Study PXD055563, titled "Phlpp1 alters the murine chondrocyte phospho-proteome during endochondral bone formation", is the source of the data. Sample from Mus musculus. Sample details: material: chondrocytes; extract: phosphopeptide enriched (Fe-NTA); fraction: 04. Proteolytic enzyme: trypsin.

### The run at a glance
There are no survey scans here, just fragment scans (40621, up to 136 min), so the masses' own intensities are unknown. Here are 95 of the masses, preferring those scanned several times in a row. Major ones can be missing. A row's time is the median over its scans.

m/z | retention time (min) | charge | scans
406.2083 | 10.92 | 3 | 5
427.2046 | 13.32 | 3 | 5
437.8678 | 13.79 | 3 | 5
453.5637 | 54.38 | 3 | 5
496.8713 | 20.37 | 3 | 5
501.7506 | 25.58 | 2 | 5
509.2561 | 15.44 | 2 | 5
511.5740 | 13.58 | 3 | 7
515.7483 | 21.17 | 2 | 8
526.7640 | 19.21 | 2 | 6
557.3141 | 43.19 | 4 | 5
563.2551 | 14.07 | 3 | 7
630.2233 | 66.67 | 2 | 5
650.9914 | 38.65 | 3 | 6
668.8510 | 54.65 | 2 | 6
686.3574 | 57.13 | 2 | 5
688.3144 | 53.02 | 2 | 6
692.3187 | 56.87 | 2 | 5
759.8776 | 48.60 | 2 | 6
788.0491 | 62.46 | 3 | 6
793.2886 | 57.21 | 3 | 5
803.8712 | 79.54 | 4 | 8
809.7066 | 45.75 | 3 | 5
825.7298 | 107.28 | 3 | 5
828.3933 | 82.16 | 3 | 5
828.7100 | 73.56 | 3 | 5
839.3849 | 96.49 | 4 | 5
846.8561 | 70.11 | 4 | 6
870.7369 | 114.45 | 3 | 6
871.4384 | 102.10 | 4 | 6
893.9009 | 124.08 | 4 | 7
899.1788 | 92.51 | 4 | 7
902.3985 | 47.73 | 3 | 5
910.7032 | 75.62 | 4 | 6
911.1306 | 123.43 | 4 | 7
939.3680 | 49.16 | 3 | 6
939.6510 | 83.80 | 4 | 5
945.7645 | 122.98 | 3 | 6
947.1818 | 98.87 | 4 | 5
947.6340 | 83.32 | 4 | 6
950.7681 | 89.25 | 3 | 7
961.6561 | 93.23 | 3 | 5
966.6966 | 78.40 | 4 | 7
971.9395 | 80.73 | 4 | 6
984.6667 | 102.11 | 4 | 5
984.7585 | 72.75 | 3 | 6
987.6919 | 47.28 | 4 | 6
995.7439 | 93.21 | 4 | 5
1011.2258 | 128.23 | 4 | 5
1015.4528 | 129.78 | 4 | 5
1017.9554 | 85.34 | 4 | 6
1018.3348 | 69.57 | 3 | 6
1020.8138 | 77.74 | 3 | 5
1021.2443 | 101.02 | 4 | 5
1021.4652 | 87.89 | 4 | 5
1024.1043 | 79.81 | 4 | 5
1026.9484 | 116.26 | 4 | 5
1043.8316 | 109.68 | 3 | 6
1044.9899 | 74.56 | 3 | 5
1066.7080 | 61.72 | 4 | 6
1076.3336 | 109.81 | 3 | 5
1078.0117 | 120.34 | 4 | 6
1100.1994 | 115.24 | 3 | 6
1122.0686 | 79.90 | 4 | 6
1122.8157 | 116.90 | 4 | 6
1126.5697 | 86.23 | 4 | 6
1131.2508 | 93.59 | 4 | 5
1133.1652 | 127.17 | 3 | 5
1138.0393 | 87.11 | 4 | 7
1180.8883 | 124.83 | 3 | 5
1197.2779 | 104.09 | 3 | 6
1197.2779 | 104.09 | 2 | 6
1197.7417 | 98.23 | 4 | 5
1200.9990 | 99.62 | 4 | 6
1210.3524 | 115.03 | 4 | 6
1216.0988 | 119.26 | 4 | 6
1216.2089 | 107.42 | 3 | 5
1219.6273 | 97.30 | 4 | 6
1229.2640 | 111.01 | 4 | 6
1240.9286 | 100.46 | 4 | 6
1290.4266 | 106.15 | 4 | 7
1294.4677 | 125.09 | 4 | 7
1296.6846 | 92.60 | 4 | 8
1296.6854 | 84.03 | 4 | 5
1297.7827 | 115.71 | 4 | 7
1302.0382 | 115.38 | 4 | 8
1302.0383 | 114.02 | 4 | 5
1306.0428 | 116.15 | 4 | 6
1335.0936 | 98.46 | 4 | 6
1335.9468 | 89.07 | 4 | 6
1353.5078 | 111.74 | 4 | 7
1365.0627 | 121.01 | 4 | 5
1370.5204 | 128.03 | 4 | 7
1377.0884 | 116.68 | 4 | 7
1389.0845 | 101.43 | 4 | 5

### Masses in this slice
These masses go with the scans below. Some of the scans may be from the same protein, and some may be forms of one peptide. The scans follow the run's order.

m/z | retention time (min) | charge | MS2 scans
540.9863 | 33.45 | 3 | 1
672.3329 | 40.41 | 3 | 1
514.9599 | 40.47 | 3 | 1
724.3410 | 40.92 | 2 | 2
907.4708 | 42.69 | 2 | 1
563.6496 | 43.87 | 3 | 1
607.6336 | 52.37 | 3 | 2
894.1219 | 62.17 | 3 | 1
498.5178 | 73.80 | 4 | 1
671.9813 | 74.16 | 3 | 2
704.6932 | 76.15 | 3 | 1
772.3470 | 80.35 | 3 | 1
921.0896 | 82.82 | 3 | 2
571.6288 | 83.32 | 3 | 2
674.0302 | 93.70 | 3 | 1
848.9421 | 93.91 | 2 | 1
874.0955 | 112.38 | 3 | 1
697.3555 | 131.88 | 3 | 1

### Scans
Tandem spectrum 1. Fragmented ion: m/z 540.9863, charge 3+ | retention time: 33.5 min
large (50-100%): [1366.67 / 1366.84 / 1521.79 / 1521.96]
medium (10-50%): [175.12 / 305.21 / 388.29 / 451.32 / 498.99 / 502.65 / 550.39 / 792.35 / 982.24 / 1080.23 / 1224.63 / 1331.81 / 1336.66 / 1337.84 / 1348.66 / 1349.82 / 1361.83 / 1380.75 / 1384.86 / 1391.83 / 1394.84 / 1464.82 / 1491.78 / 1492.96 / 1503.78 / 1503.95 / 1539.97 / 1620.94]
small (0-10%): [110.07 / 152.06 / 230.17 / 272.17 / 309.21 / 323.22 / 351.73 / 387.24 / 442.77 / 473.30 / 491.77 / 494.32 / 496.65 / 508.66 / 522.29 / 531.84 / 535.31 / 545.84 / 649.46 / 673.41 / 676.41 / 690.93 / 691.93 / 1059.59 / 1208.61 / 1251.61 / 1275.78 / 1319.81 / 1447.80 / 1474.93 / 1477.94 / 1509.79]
Marked peaks: intact tag 305.21, b2(2+) 309.21, b4-98(2+) 387.24, y1 451.32, y7-98(2+) 531.84, prec-17(3+) 535.31, y2 550.39, y3 649.46, prec 1620.94
Peptide: (tmtpro)-RRSS(ph)TVVK(tmtpro)
Estimated probability: 0.50
Other contenders: (tmtpro)-RRS(ph)STVVK(tmtpro) (0.35)
From: Serine/threonine-protein kinase D3 (Prkd3, Q8K1Y2)

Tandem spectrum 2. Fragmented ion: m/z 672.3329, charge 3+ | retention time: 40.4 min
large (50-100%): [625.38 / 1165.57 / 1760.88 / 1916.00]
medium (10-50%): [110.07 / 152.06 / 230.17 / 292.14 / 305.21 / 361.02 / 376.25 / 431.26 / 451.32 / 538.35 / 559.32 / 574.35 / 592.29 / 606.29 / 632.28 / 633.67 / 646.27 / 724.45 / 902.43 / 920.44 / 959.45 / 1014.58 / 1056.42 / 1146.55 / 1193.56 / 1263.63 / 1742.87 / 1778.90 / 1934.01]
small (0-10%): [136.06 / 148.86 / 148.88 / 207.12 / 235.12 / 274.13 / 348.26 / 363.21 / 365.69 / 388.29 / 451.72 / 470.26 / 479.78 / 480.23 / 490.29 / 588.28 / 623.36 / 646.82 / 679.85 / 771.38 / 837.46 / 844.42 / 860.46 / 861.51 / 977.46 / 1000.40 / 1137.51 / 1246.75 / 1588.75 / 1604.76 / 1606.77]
Marked peaks: imm(H) 110.07, int GPH 292.14, intact tag 305.21, a1 348.26, b1 376.25, y5(2+) 431.26, y1 451.32, y6(2+) 479.78, b2 490.29, y2 538.35, b3-98 559.32, y3 625.38, b11(2+) 646.27, b12-98(2+) 646.82, y12(2+) 679.85, y4 724.45, y14-98(2+) 771.38, y5 861.51, b8-98 902.43, b9-98 959.45, b8 1000.40, b11-98 1193.56
Peptide: (tmtpro)-ANS(ph)GGGGDGPHVSSK(tmtpro)
Estimated probability: 0.99
From: RNA-binding protein 33 (Rbm33, Q9CXK9)

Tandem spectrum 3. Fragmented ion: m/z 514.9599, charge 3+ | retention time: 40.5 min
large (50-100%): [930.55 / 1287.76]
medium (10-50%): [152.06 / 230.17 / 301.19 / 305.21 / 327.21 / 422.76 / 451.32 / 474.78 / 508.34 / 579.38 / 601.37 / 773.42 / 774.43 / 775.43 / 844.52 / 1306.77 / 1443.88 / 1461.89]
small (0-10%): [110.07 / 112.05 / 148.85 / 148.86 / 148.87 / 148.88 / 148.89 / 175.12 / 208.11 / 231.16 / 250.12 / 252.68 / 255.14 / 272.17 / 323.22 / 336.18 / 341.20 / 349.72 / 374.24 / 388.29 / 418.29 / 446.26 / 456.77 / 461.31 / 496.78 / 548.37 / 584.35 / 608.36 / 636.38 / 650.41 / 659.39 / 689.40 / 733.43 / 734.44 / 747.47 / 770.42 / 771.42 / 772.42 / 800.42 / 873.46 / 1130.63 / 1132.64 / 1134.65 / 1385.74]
Marked peaks: b1(2+) 231.16, b3-98(2+) 301.19, intact tag 305.21, b4-98(2+) 349.72, y5(2+) 374.24, y6(2+) 422.76, y1 451.32, b1 461.31, y2 508.34, y3 579.38, b3-98 601.37, y4 650.41, y5 747.47, y6 844.52
Peptide: (tmtpro)-RAS(ph)PPAAGK(tmtpro)
Estimated probability: 0.99
From: La-related protein 4B (Larp4b, Q6A0A2)

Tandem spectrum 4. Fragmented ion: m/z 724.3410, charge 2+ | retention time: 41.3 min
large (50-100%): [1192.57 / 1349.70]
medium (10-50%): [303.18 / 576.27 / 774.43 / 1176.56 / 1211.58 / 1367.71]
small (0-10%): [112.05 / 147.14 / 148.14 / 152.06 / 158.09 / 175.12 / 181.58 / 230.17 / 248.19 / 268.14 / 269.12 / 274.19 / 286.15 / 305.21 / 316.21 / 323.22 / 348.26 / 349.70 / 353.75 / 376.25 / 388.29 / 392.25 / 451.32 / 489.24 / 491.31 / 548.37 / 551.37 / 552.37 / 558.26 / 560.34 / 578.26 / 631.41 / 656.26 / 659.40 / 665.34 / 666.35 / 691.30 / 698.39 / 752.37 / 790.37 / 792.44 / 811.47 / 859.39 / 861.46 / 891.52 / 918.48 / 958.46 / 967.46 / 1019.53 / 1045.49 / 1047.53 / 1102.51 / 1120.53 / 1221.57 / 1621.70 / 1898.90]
Marked peaks: y1-17 158.09, y1 175.12, y2-17 286.15, y2 303.18, intact tag 305.21, b1 392.25, y4 489.24, b2 491.31, y5-18 558.26, b3-98 560.34, y5 576.27, b4-98 659.40, y6 691.30, b5-98 774.43, y7 790.37, y8-98 859.39, b6-98 861.46, b7-98 918.48, y9-98 958.46, b8-98 1047.53
Peptide: (tmtpro)-SVS(ph)VDSGEQR
Estimated probability: 0.99
From: B-cell CLL/lymphoma 9-like protein (Bcl9l, Q67FY2)

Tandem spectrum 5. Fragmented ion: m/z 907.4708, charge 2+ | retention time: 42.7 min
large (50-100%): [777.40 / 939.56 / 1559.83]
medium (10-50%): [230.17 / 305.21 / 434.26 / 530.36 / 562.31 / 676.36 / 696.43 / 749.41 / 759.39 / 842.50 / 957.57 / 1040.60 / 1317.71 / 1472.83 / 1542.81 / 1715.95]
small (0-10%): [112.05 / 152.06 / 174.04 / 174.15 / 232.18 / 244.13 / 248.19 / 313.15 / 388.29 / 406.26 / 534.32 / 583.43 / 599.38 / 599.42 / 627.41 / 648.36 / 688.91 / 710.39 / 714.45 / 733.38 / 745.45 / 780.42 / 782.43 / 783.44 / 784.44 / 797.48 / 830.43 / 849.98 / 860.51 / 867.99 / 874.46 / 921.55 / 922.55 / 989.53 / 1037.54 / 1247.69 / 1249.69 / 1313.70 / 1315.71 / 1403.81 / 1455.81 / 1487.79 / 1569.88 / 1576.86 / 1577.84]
Marked peaks: y2 244.13, intact tag 305.21, y3-98 313.15, a1 406.26, b1 434.26, int PK(tmtpro) 530.36, a2 534.32, b2 562.31, int PPK(tmtpro) 627.41, a3 648.36, b3 676.36, y4-98 745.45, a4 749.41, b4-18 759.39, b4 777.40, y5-98 842.50, b5 874.46, y6-98 939.56, y6 1037.54, y7-98 1040.60, b7 1403.81, b8-98 1472.83, b9-98 1569.88
Peptide: (tmtpro)-EQNTPPK(tmtpro)S(ph)PQ
Estimated probability: 0.99
From: La-related protein 4B (Larp4b, Q6A0A2)

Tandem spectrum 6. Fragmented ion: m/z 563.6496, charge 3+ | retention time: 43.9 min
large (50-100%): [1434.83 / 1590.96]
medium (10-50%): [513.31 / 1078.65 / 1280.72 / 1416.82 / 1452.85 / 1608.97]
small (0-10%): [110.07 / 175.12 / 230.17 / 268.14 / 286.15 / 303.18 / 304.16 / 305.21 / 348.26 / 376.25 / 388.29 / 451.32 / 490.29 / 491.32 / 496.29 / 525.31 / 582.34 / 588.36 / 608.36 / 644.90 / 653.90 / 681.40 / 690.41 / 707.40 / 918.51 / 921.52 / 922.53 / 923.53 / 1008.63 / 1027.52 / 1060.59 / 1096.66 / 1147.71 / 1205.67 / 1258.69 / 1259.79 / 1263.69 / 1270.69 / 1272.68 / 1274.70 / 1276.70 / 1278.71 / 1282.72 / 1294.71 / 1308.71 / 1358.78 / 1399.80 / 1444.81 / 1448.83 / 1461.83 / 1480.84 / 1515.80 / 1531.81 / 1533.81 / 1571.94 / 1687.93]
Marked peaks: y1 175.12, y2-17 286.15, y2 303.18, intact tag 305.21, a1 348.26, b1 376.25, b2 490.29, y4-17 496.29, y4 513.31, y5-98 582.34, b6-98(2+) 588.36, y8-98(2+) 608.36, b7-98(2+) 644.90, b5-98 1078.65
Peptide: (tmtpro)-ANSK(tmtpro)S(ph)PLQR
Estimated probability: 0.95
Other contenders: (tmtpro)-ANS(ph)K(tmtpro)SPLQR (0.05)
From: CBY1-interacting BAR domain-containing protein 1 (Cibar1, Q8BP22)

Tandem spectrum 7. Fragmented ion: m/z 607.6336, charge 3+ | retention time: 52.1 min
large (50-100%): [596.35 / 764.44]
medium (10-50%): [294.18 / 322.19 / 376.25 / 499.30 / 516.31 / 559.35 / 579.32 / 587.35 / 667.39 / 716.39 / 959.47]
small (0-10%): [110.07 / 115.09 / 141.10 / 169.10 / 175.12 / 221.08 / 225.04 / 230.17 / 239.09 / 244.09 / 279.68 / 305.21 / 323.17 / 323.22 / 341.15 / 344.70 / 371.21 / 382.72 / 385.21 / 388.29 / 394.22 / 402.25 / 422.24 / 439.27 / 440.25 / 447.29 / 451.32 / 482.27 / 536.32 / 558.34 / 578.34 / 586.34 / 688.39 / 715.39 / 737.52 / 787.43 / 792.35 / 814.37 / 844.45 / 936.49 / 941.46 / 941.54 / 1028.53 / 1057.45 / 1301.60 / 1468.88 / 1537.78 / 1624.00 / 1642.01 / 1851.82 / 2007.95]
Marked peaks: int PA-28 141.10, int PA 169.10, y1 175.12, int AGD 244.09, intact tag 305.21, int APPG 323.17, int AGDP 341.15, b1 376.25, y8(2+) 382.72, y4 402.25, int PPGAV 422.24, b2 447.29, y5-17 482.27, y5 499.30, b3-98 516.31, y6-17 579.32, b4-98 587.35, y6 596.35, y7 667.39, b5-98 716.39, y8 764.44, b6-98 787.43, b5 814.37, b7-98 844.45, y10 936.49, b8-98 959.47, b8 1057.45
Peptide: (tmtpro)-AAS(ph)AEAGDPAPPGAVR
Estimated probability: 0.99
From: FRAT3 (Peg12, Q9WVA7)

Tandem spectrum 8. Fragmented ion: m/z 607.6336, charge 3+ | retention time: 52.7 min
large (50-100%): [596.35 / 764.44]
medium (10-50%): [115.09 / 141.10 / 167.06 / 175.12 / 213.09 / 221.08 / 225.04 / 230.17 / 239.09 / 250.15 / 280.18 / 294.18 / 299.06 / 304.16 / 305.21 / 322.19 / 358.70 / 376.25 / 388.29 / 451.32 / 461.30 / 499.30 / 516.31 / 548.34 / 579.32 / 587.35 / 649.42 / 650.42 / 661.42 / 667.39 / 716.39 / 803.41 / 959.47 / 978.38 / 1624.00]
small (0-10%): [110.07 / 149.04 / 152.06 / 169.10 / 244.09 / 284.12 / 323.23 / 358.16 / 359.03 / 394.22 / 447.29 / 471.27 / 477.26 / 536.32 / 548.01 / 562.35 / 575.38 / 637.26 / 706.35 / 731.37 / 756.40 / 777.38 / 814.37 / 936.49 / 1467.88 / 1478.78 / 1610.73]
The same precursor as scan 7. The peaks in common include scan 7's b2, b5, y1, y5, y6, y7, y8 and y10.
Marked peaks: y1 175.12, int AGD 244.09, y5(2+) 250.15, int DPA 284.12, intact tag 305.21, b1 376.25, b2 447.29, y5 499.30, b3-98 516.31, y6-17 579.32, b4-98 587.35, y6 596.35, y7 667.39, b5-98 716.39, y8 764.44, b5 814.37, y10 936.49, b8-98 959.47
Peptide: (tmtpro)-AAS(ph)AEAGDPAPPGAVR
Estimated probability: 0.99
From: FRAT3 (Peg12, Q9WVA7)

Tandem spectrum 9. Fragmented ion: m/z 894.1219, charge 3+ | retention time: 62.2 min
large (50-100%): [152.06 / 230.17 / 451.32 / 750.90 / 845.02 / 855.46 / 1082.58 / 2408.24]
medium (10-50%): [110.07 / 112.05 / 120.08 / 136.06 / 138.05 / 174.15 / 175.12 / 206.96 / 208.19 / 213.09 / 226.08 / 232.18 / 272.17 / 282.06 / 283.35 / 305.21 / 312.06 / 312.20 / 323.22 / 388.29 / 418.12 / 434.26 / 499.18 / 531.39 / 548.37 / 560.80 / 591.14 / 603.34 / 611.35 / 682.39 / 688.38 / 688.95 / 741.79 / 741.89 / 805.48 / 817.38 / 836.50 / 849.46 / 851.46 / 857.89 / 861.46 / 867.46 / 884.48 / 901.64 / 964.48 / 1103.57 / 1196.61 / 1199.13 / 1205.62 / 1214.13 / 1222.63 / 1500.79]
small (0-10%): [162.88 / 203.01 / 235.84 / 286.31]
Marked peaks: intact tag 305.21, b1 434.26, y1 451.32, b7(2+) 560.80, y2 611.35, y3 682.39, b11-98(2+) 750.90, b5 849.46, prec-98(3+) 861.46, y5-17 867.46, y5 884.48, b6 964.48, y7 1082.58, b7-17 1103.57, b11-98 1500.79
Peptide: (tmtpro)-ETQSVDRLPST(ph)PTTTAC(cam)K(tmtpro)
Estimated probability: 0.70
Other contenders: (tmtpro)-ETQSVDRLPS(ph)TPTTTAC(cam)K(tmtpro) (0.25)
From: La-related protein 4B (Larp4b, Q6A0A2)

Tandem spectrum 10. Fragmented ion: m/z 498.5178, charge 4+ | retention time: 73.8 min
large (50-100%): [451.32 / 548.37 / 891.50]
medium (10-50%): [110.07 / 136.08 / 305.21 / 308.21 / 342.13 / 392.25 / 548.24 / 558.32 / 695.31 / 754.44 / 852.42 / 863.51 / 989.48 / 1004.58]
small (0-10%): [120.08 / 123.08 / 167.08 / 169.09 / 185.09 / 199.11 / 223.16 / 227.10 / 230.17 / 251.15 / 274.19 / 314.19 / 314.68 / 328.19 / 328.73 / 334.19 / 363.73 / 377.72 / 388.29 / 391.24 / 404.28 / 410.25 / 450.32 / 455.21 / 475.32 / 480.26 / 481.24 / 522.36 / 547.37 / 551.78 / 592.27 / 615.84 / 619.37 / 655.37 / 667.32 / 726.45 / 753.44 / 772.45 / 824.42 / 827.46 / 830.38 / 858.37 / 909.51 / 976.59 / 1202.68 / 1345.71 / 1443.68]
Marked peaks: imm(H) 110.07, int PE-28 199.11, int HL-28 223.16, int PE 227.10, int HL 251.15, intact tag 305.21, int PVH 334.19, int PED 342.13, b1 392.25, y1 451.32, int LPED 455.21, y2 548.37, b7(2+) 551.78, b3-98 558.32, b9-98(2+) 615.84, b4-98 655.37, b5-98 754.44, a5 824.42, b5 852.42, b6-98 891.50, b6 989.48, b7-98 1004.58, b10-98 1345.71, b10 1443.68
Peptide: (tmtpro)-SPS(ph)PVHLPEDPK(tmtpro)
Estimated probability: 0.99
From: La-related protein 4B (Larp4b, Q6A0A2)

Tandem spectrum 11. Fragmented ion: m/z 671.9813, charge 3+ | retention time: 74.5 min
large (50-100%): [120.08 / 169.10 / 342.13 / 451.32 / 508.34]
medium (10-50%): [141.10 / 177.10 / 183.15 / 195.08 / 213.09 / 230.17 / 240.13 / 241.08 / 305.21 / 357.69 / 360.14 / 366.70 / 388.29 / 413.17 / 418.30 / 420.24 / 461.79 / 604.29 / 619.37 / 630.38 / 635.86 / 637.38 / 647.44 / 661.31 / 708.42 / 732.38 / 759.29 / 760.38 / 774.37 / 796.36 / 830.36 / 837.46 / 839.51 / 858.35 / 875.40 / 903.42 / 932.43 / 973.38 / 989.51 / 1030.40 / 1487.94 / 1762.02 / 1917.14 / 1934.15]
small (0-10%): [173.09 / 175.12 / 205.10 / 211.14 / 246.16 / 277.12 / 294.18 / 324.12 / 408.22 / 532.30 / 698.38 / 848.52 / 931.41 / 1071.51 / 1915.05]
Marked peaks: imm(F) 120.08, int GF-28 177.10, int GF 205.10, int FE 277.12, intact tag 305.21, b1 420.24, y1 451.32, y2 508.34, b3-98 604.29, y3-18 619.37, y3 637.38, b4-98 661.31, y4 708.42, b4 759.29, b5-98 760.38, a5 830.36, y5 837.46, b5 858.35, b6-98 875.40, b7-98 932.43, b6 973.38, b7 1030.40
Peptide: (tmtpro)-DS(ph)DGVDGFEAEGK(tmtpro)
Estimated probability: 0.99
From: Zinc finger RNA-binding protein (Zfr, O88532)

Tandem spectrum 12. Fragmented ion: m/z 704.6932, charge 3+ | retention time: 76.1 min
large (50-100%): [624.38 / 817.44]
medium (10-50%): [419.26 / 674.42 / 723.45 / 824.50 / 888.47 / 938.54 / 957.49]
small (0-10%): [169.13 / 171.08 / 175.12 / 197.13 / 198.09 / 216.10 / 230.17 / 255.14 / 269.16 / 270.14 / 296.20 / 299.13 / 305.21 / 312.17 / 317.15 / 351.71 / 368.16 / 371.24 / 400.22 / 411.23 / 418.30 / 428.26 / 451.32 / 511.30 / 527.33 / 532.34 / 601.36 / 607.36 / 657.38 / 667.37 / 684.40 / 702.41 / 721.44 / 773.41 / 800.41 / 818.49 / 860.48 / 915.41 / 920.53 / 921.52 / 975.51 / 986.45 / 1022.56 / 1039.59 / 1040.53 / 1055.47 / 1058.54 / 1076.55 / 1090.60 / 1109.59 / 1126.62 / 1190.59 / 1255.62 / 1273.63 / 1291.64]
Marked peaks: int VP-28 169.13, y1 175.12, int VP 197.13, int TN-18 198.09, int TN 216.10, y2-17 255.14, int VPV 296.20, int TNT-18 299.13, intact tag 305.21, y3-17 312.17, int TNT 317.15, y4-17 411.23, b1 419.26, y4 428.26, y10-18(2+) 511.30, y5 527.33, b2 532.34, b3-98 601.36, y6-17 607.36, y6 624.38, b4-98 702.41, y7 723.45, b5-98 817.44, y8 824.50, b6-98 888.47, b5 915.41, y9-18 920.53, y9-17 921.52, y9 938.54, b7-98 975.51, b6 986.45, y10-17 1022.56, y10 1039.59, b7-18 1055.47, b8-98 1076.55, y11-17 1109.59, y11 1126.62, b9-98 1190.59, b10-98 1291.64
Peptide: (tmtpro)-NLS(ph)TDASTNTVPVVGPR
Estimated probability: 0.85
Other contenders: (tmtpro)-NLST(ph)DASTNTVPVVGPR (0.10)
From: La-related protein 4B (Larp4b, Q6A0A2)

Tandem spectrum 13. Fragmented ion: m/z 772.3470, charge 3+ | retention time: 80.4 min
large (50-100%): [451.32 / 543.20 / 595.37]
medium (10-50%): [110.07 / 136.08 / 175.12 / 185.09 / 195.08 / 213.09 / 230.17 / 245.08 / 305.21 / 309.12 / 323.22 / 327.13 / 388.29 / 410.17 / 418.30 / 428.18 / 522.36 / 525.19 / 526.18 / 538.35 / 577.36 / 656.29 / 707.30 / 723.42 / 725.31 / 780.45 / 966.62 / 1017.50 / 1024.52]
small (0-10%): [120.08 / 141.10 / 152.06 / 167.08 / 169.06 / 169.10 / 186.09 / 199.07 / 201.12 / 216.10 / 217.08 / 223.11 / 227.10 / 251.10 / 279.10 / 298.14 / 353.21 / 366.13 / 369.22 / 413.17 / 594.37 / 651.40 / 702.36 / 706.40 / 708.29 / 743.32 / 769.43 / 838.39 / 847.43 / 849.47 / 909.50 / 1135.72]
Marked peaks: imm(Y) 136.08, int GQ 186.09, int TD-18 199.07, int LS 201.12, b2-98 213.09, int TN 216.10, int TD 217.08, int SY-28 223.11, int DE 245.08, int SY 251.10, int YD 279.10, intact tag 305.21, b3-98 327.13, y4-18(2+) 353.21, int SYD 366.13, b4-98 428.18, y1 451.32, y2 538.35, b5-98 543.20, y3-18 577.36, y3 595.37, b6-98 656.29, y4-17 706.40, b7-98 743.32, y5 780.45, y6 909.50, y7 1024.52
Peptide: (ac)-S(ph)TNTDLSLSSYDEGQGSK(tmtpro)
Estimated probability: 0.50
Other contenders: (ac)-ST(ph)NTDLSLSSYDEGQGSK(tmtpro) (0.35); (ac)-STNT(ph)DLSLSSYDEGQGSK(tmtpro) (0.10)
From: HIG1 domain family member 1A, mitochondrial (Higd1a, Q9JLR9)

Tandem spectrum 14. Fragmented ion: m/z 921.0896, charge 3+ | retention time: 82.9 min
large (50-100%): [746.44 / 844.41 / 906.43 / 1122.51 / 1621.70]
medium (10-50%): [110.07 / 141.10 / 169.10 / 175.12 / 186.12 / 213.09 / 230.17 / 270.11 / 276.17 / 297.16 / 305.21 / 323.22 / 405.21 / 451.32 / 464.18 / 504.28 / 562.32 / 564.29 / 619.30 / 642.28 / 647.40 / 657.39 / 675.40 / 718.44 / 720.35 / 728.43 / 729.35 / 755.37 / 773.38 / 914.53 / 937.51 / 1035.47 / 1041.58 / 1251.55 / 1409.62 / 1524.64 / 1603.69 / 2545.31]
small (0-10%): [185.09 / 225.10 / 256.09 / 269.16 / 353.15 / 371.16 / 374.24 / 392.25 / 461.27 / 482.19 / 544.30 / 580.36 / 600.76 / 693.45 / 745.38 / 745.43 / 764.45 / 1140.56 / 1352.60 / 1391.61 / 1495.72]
Marked peaks: int AP-28 141.10, int AP 169.10, y1 175.12, int PD-28 185.09, int PD 213.09, int PDG 270.11, y2 276.17, int PAQ 297.16, intact tag 305.21, int PDGT 371.16, b1 392.25, y3 405.21, b2-98 461.27, y4 504.28, b3-98 562.32, y5 619.30, b3-18 642.28, b4-98 675.40, y6 720.35, a4 745.38, b5-98 746.44, b4-18 755.37, b4 773.38, b5 844.41, y7 906.43, b7-98 914.53, y8 1035.47, y9 1122.51, b8 1140.56, y10 1251.55, y11 1352.60, y12-18 1391.61, y12 1409.62, y13 1524.64, y14-18 1603.69, y14 1621.70
Peptide: (tmtpro)-SS(ph)TLAPAQPDGTESEWTDVETR
Estimated probability: 0.90
Other contenders: (tmtpro)-S(ph)STLAPAQPDGTESEWTDVETR (0.05)
From: Kinesin-like protein KIF23 (Kif23, E9Q5G3)

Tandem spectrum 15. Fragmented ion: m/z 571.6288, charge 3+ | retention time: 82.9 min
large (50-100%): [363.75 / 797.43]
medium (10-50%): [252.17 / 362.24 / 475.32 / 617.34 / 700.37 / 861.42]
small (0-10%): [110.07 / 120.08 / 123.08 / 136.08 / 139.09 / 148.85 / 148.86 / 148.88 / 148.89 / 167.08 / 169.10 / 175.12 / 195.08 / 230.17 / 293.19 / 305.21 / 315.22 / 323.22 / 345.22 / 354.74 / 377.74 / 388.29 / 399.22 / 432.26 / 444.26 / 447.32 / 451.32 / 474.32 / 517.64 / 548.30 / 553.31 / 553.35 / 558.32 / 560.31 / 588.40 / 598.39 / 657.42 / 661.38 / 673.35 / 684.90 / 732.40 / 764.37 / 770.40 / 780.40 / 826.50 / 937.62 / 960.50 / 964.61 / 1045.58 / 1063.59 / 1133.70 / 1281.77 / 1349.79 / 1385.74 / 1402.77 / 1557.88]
Marked peaks: y1 175.12, intact tag 305.21, y3 345.22, b1 362.24, y4 432.26, a2 447.32, b2 475.32, y5 560.31, b3 588.40, y6 617.34, b4-98 657.42, y7-64 700.37, y7 764.37, y8-64 797.43, y8 861.42
Peptide: (tmtpro)-GLLS(ph)PPM(ox)GQSGLR
Estimated probability: 0.99
From: B-cell CLL/lymphoma 9-like protein (Bcl9l, Q67FY2)

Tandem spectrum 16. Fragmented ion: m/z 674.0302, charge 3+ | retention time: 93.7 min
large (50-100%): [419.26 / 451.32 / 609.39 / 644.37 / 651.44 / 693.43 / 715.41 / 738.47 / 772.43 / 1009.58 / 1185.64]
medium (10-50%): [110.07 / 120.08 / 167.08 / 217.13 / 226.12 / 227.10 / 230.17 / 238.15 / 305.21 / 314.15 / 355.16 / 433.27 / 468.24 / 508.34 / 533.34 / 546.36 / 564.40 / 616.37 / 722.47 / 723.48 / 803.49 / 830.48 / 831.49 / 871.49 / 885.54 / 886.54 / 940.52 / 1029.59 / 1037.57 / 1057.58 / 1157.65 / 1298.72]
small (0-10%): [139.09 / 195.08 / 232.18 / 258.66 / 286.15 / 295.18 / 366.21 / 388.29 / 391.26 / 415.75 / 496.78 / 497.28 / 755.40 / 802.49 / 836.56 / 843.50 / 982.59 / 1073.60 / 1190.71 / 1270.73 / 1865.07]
Marked peaks: imm(F) 120.08, int PQ 226.12, intact tag 305.21, a1 391.26, b1 419.26, y1 451.32, y2 564.40, a3 616.37, b3 644.37, y3 651.44, b4 715.41, y4 738.47, b5-17 755.40, b5 772.43, a6 843.50, b6 871.49, y5 885.54, b7-98 940.52, y6 982.59, b8-98 1037.57
Peptide: (tmtpro)-NPQAGVS(ph)PFSSLK(tmtpro)
Estimated probability: 0.99
From: B-cell CLL/lymphoma 9-like protein (Bcl9l, Q67FY2)
Probable co-eluting peptide: (tmtpro)-QLFHPEQLITGK(tmtpro)/3 at m/z 673.73, with y2 508.34, b2 546.36, y3 609.39, b3 693.43, y4 722.47, b4 830.48

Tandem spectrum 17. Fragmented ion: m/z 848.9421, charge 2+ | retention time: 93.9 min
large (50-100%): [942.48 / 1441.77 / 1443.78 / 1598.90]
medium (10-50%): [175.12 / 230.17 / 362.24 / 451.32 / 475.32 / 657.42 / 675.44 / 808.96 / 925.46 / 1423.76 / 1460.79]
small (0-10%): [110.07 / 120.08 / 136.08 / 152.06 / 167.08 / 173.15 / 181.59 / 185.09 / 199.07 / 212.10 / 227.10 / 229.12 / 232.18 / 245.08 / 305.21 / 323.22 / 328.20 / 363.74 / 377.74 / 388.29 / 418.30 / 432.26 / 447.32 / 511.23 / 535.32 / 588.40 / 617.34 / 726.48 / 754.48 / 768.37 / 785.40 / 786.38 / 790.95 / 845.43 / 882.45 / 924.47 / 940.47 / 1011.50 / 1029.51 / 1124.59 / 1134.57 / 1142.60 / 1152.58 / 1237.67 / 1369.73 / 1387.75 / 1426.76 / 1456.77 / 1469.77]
Compared with scan 15, the neutral mass is about 15.99 Da lighter. The peaks in common include scan 15's b1, b2, b3, y1, y4 and y6. Shifted by that mass: scan 15's y8 to 845.43.
Marked peaks: y1 175.12, intact tag 305.21, y3-17 328.20, b1 362.24, y4 432.26, a2 447.32, b2 475.32, int PPMGQ 511.23, b3 588.40, y6 617.34, b4-98 657.42, b5-98 754.48, y8 845.43, y9-18 924.47, y9-17 925.46, y9 942.48, y10-98 1011.50, y11-98 1124.59, y12-98 1237.67
Peptide: (tmtpro)-GLLS(ph)PPMGQSGLR
Estimated probability: 0.99
From: B-cell CLL/lymphoma 9-like protein (Bcl9l, Q67FY2)

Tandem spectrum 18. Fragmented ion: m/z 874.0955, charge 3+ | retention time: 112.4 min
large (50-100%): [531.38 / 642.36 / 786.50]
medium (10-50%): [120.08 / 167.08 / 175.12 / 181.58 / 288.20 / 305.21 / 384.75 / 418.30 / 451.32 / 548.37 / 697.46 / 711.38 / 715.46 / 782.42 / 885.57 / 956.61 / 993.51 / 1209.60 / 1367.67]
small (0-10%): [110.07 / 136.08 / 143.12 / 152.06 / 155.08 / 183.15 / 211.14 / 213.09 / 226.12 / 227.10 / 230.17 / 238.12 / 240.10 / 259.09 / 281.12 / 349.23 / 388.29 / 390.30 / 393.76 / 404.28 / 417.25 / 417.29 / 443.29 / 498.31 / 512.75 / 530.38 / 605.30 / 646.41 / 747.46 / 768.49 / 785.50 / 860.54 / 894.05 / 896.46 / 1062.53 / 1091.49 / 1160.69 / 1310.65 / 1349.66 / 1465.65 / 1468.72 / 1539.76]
Marked peaks: imm(F) 120.08, int PG 155.08, y1 175.12, int IP-28 183.15, int IP 211.14, int PGA 226.12, y2 288.20, intact tag 305.21, a1 390.30, y3 417.25, b1 418.30, b2 531.38, y6 642.36, b4-18 697.46, y7-98 711.38, b4 715.46, b5-18 768.49, y8-98 782.42, b5 786.50, b6 885.57, y9-98 896.46, b7 956.61, y10-98 993.51, y10 1091.49, prec(2+) 1310.65, y14-98 1465.65
Peptide: (tmtpro)-LIPSAVATGTFS(ph)PNAS(ph)PGAEIR
Estimated probability: 0.85
Other contenders: (tmtpro)-LIPSAVATGT(ph)FSPNAS(ph)PGAEIR (0.10)
From: Serine/threonine-protein kinase N1 (Pkn1, P70268)

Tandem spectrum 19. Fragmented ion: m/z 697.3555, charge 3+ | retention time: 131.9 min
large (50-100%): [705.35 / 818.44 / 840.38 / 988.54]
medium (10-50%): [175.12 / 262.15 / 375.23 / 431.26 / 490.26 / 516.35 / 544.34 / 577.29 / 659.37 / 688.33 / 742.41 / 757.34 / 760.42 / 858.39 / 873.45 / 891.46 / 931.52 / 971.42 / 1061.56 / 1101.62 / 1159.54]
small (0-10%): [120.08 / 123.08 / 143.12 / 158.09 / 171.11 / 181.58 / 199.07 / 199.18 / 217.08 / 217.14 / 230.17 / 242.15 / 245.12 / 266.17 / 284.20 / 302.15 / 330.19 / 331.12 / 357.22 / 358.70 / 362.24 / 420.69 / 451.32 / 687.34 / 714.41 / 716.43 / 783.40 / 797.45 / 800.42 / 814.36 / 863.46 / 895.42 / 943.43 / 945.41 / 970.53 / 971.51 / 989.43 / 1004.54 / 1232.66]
Marked peaks: int LG-28 143.12, y1-17 158.09, int LG 171.11, y1 175.12, int DT-18 199.07, int DT 217.08, int LQ 242.15, y2-17 245.12, y2 262.15, int LGL 284.20, int MLG 302.15, int QSD 331.12, y3-18 357.22, b1 362.24, y3 375.23, b2-98 431.26, y4 490.26, b3-98 544.34, y5 577.29, b4-98 659.37, y6-18 687.34, y6-17 688.33, y6 705.35, b4 757.34, b5-98 760.42, y7-18 800.42, y7 818.44, b5-18 840.38, b5 858.39, b6-98 891.46, y8 931.52, y9-18 970.53, b6-18 971.42, y9-17 971.51, y9 988.54, b6 989.43, b7-98 1004.54, b8-98 1061.56, y10 1101.62, b8 1159.54, y11 1232.66
Peptide: (tmtpro)-GS(ph)LDTMLGLLQSDLSR
Estimated probability: 0.99
From: Transforming growth factor beta-1-induced transcript 1 protein (Tgfb1i1, Q62219)

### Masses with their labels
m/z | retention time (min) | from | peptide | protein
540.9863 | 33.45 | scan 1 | (tmtpro)-RRSS(ph)TVVK(tmtpro) (site uncertain) | Prkd3
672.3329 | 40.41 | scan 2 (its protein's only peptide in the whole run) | (tmtpro)-ANS(ph)GGGGDGPHVSSK(tmtpro) | Rbm33 (rests on one peptide)
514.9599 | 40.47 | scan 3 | (tmtpro)-RAS(ph)PPAAGK(tmtpro) | Larp4b
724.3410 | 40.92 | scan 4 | (tmtpro)-SVS(ph)VDSGEQR | Bcl9l
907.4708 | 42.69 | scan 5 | (tmtpro)-EQNTPPK(tmtpro)S(ph)PQ | Larp4b
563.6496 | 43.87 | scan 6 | (tmtpro)-ANSK(tmtpro)S(ph)PLQR (site uncertain) | Cibar1
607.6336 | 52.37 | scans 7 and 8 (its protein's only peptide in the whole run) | (tmtpro)-AAS(ph)AEAGDPAPPGAVR | Peg12 (rests on one peptide)
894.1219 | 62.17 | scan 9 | (tmtpro)-ETQSVDRLPST(ph)PTTTAC(cam)K(tmtpro) (site uncertain) | Larp4b
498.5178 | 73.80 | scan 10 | (tmtpro)-SPS(ph)PVHLPEDPK(tmtpro) | Larp4b
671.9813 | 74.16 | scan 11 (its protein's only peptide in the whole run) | (tmtpro)-DS(ph)DGVDGFEAEGK(tmtpro) | Zfr (rests on one peptide)
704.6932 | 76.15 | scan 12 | (tmtpro)-NLS(ph)TDASTNTVPVVGPR (site uncertain) | Larp4b
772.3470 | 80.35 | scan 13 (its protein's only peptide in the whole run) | (ac)-S(ph)TNTDLSLSSYDEGQGSK(tmtpro) (site uncertain) | Higd1a (rests on one peptide)
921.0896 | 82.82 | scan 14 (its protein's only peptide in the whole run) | (tmtpro)-SS(ph)TLAPAQPDGTESEWTDVETR (site uncertain) | Kif23 (rests on one peptide)
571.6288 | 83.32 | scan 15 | (tmtpro)-GLLS(ph)PPM(ox)GQSGLR | Bcl9l
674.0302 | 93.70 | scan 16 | (tmtpro)-NPQAGVS(ph)PFSSLK(tmtpro) | Bcl9l
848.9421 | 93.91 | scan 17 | (tmtpro)-GLLS(ph)PPMGQSGLR | Bcl9l
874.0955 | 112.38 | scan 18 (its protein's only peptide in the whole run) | (tmtpro)-LIPSAVATGTFS(ph)PNAS(ph)PGAEIR (site uncertain) | Pkn1 (rests on one peptide)
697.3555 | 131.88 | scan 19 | (tmtpro)-GS(ph)LDTMLGLLQSDLSR | Tgfb1i1

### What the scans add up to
- Scans 3, 5, 9, 10 and 12: 5 peptides of La-related protein 4B (Larp4b, Q6A0A2). These scans cover residues 568-584, 601-612, 619-636, 719-727 and 732-741 of its 741 residues.
- Scans 4, 15, 16 and 17: 3 peptides of B-cell CLL/lymphoma 9-like protein (Bcl9l, Q67FY2). These scans cover residues 96-108, 116-125 and 744-756 of its 1494 residues.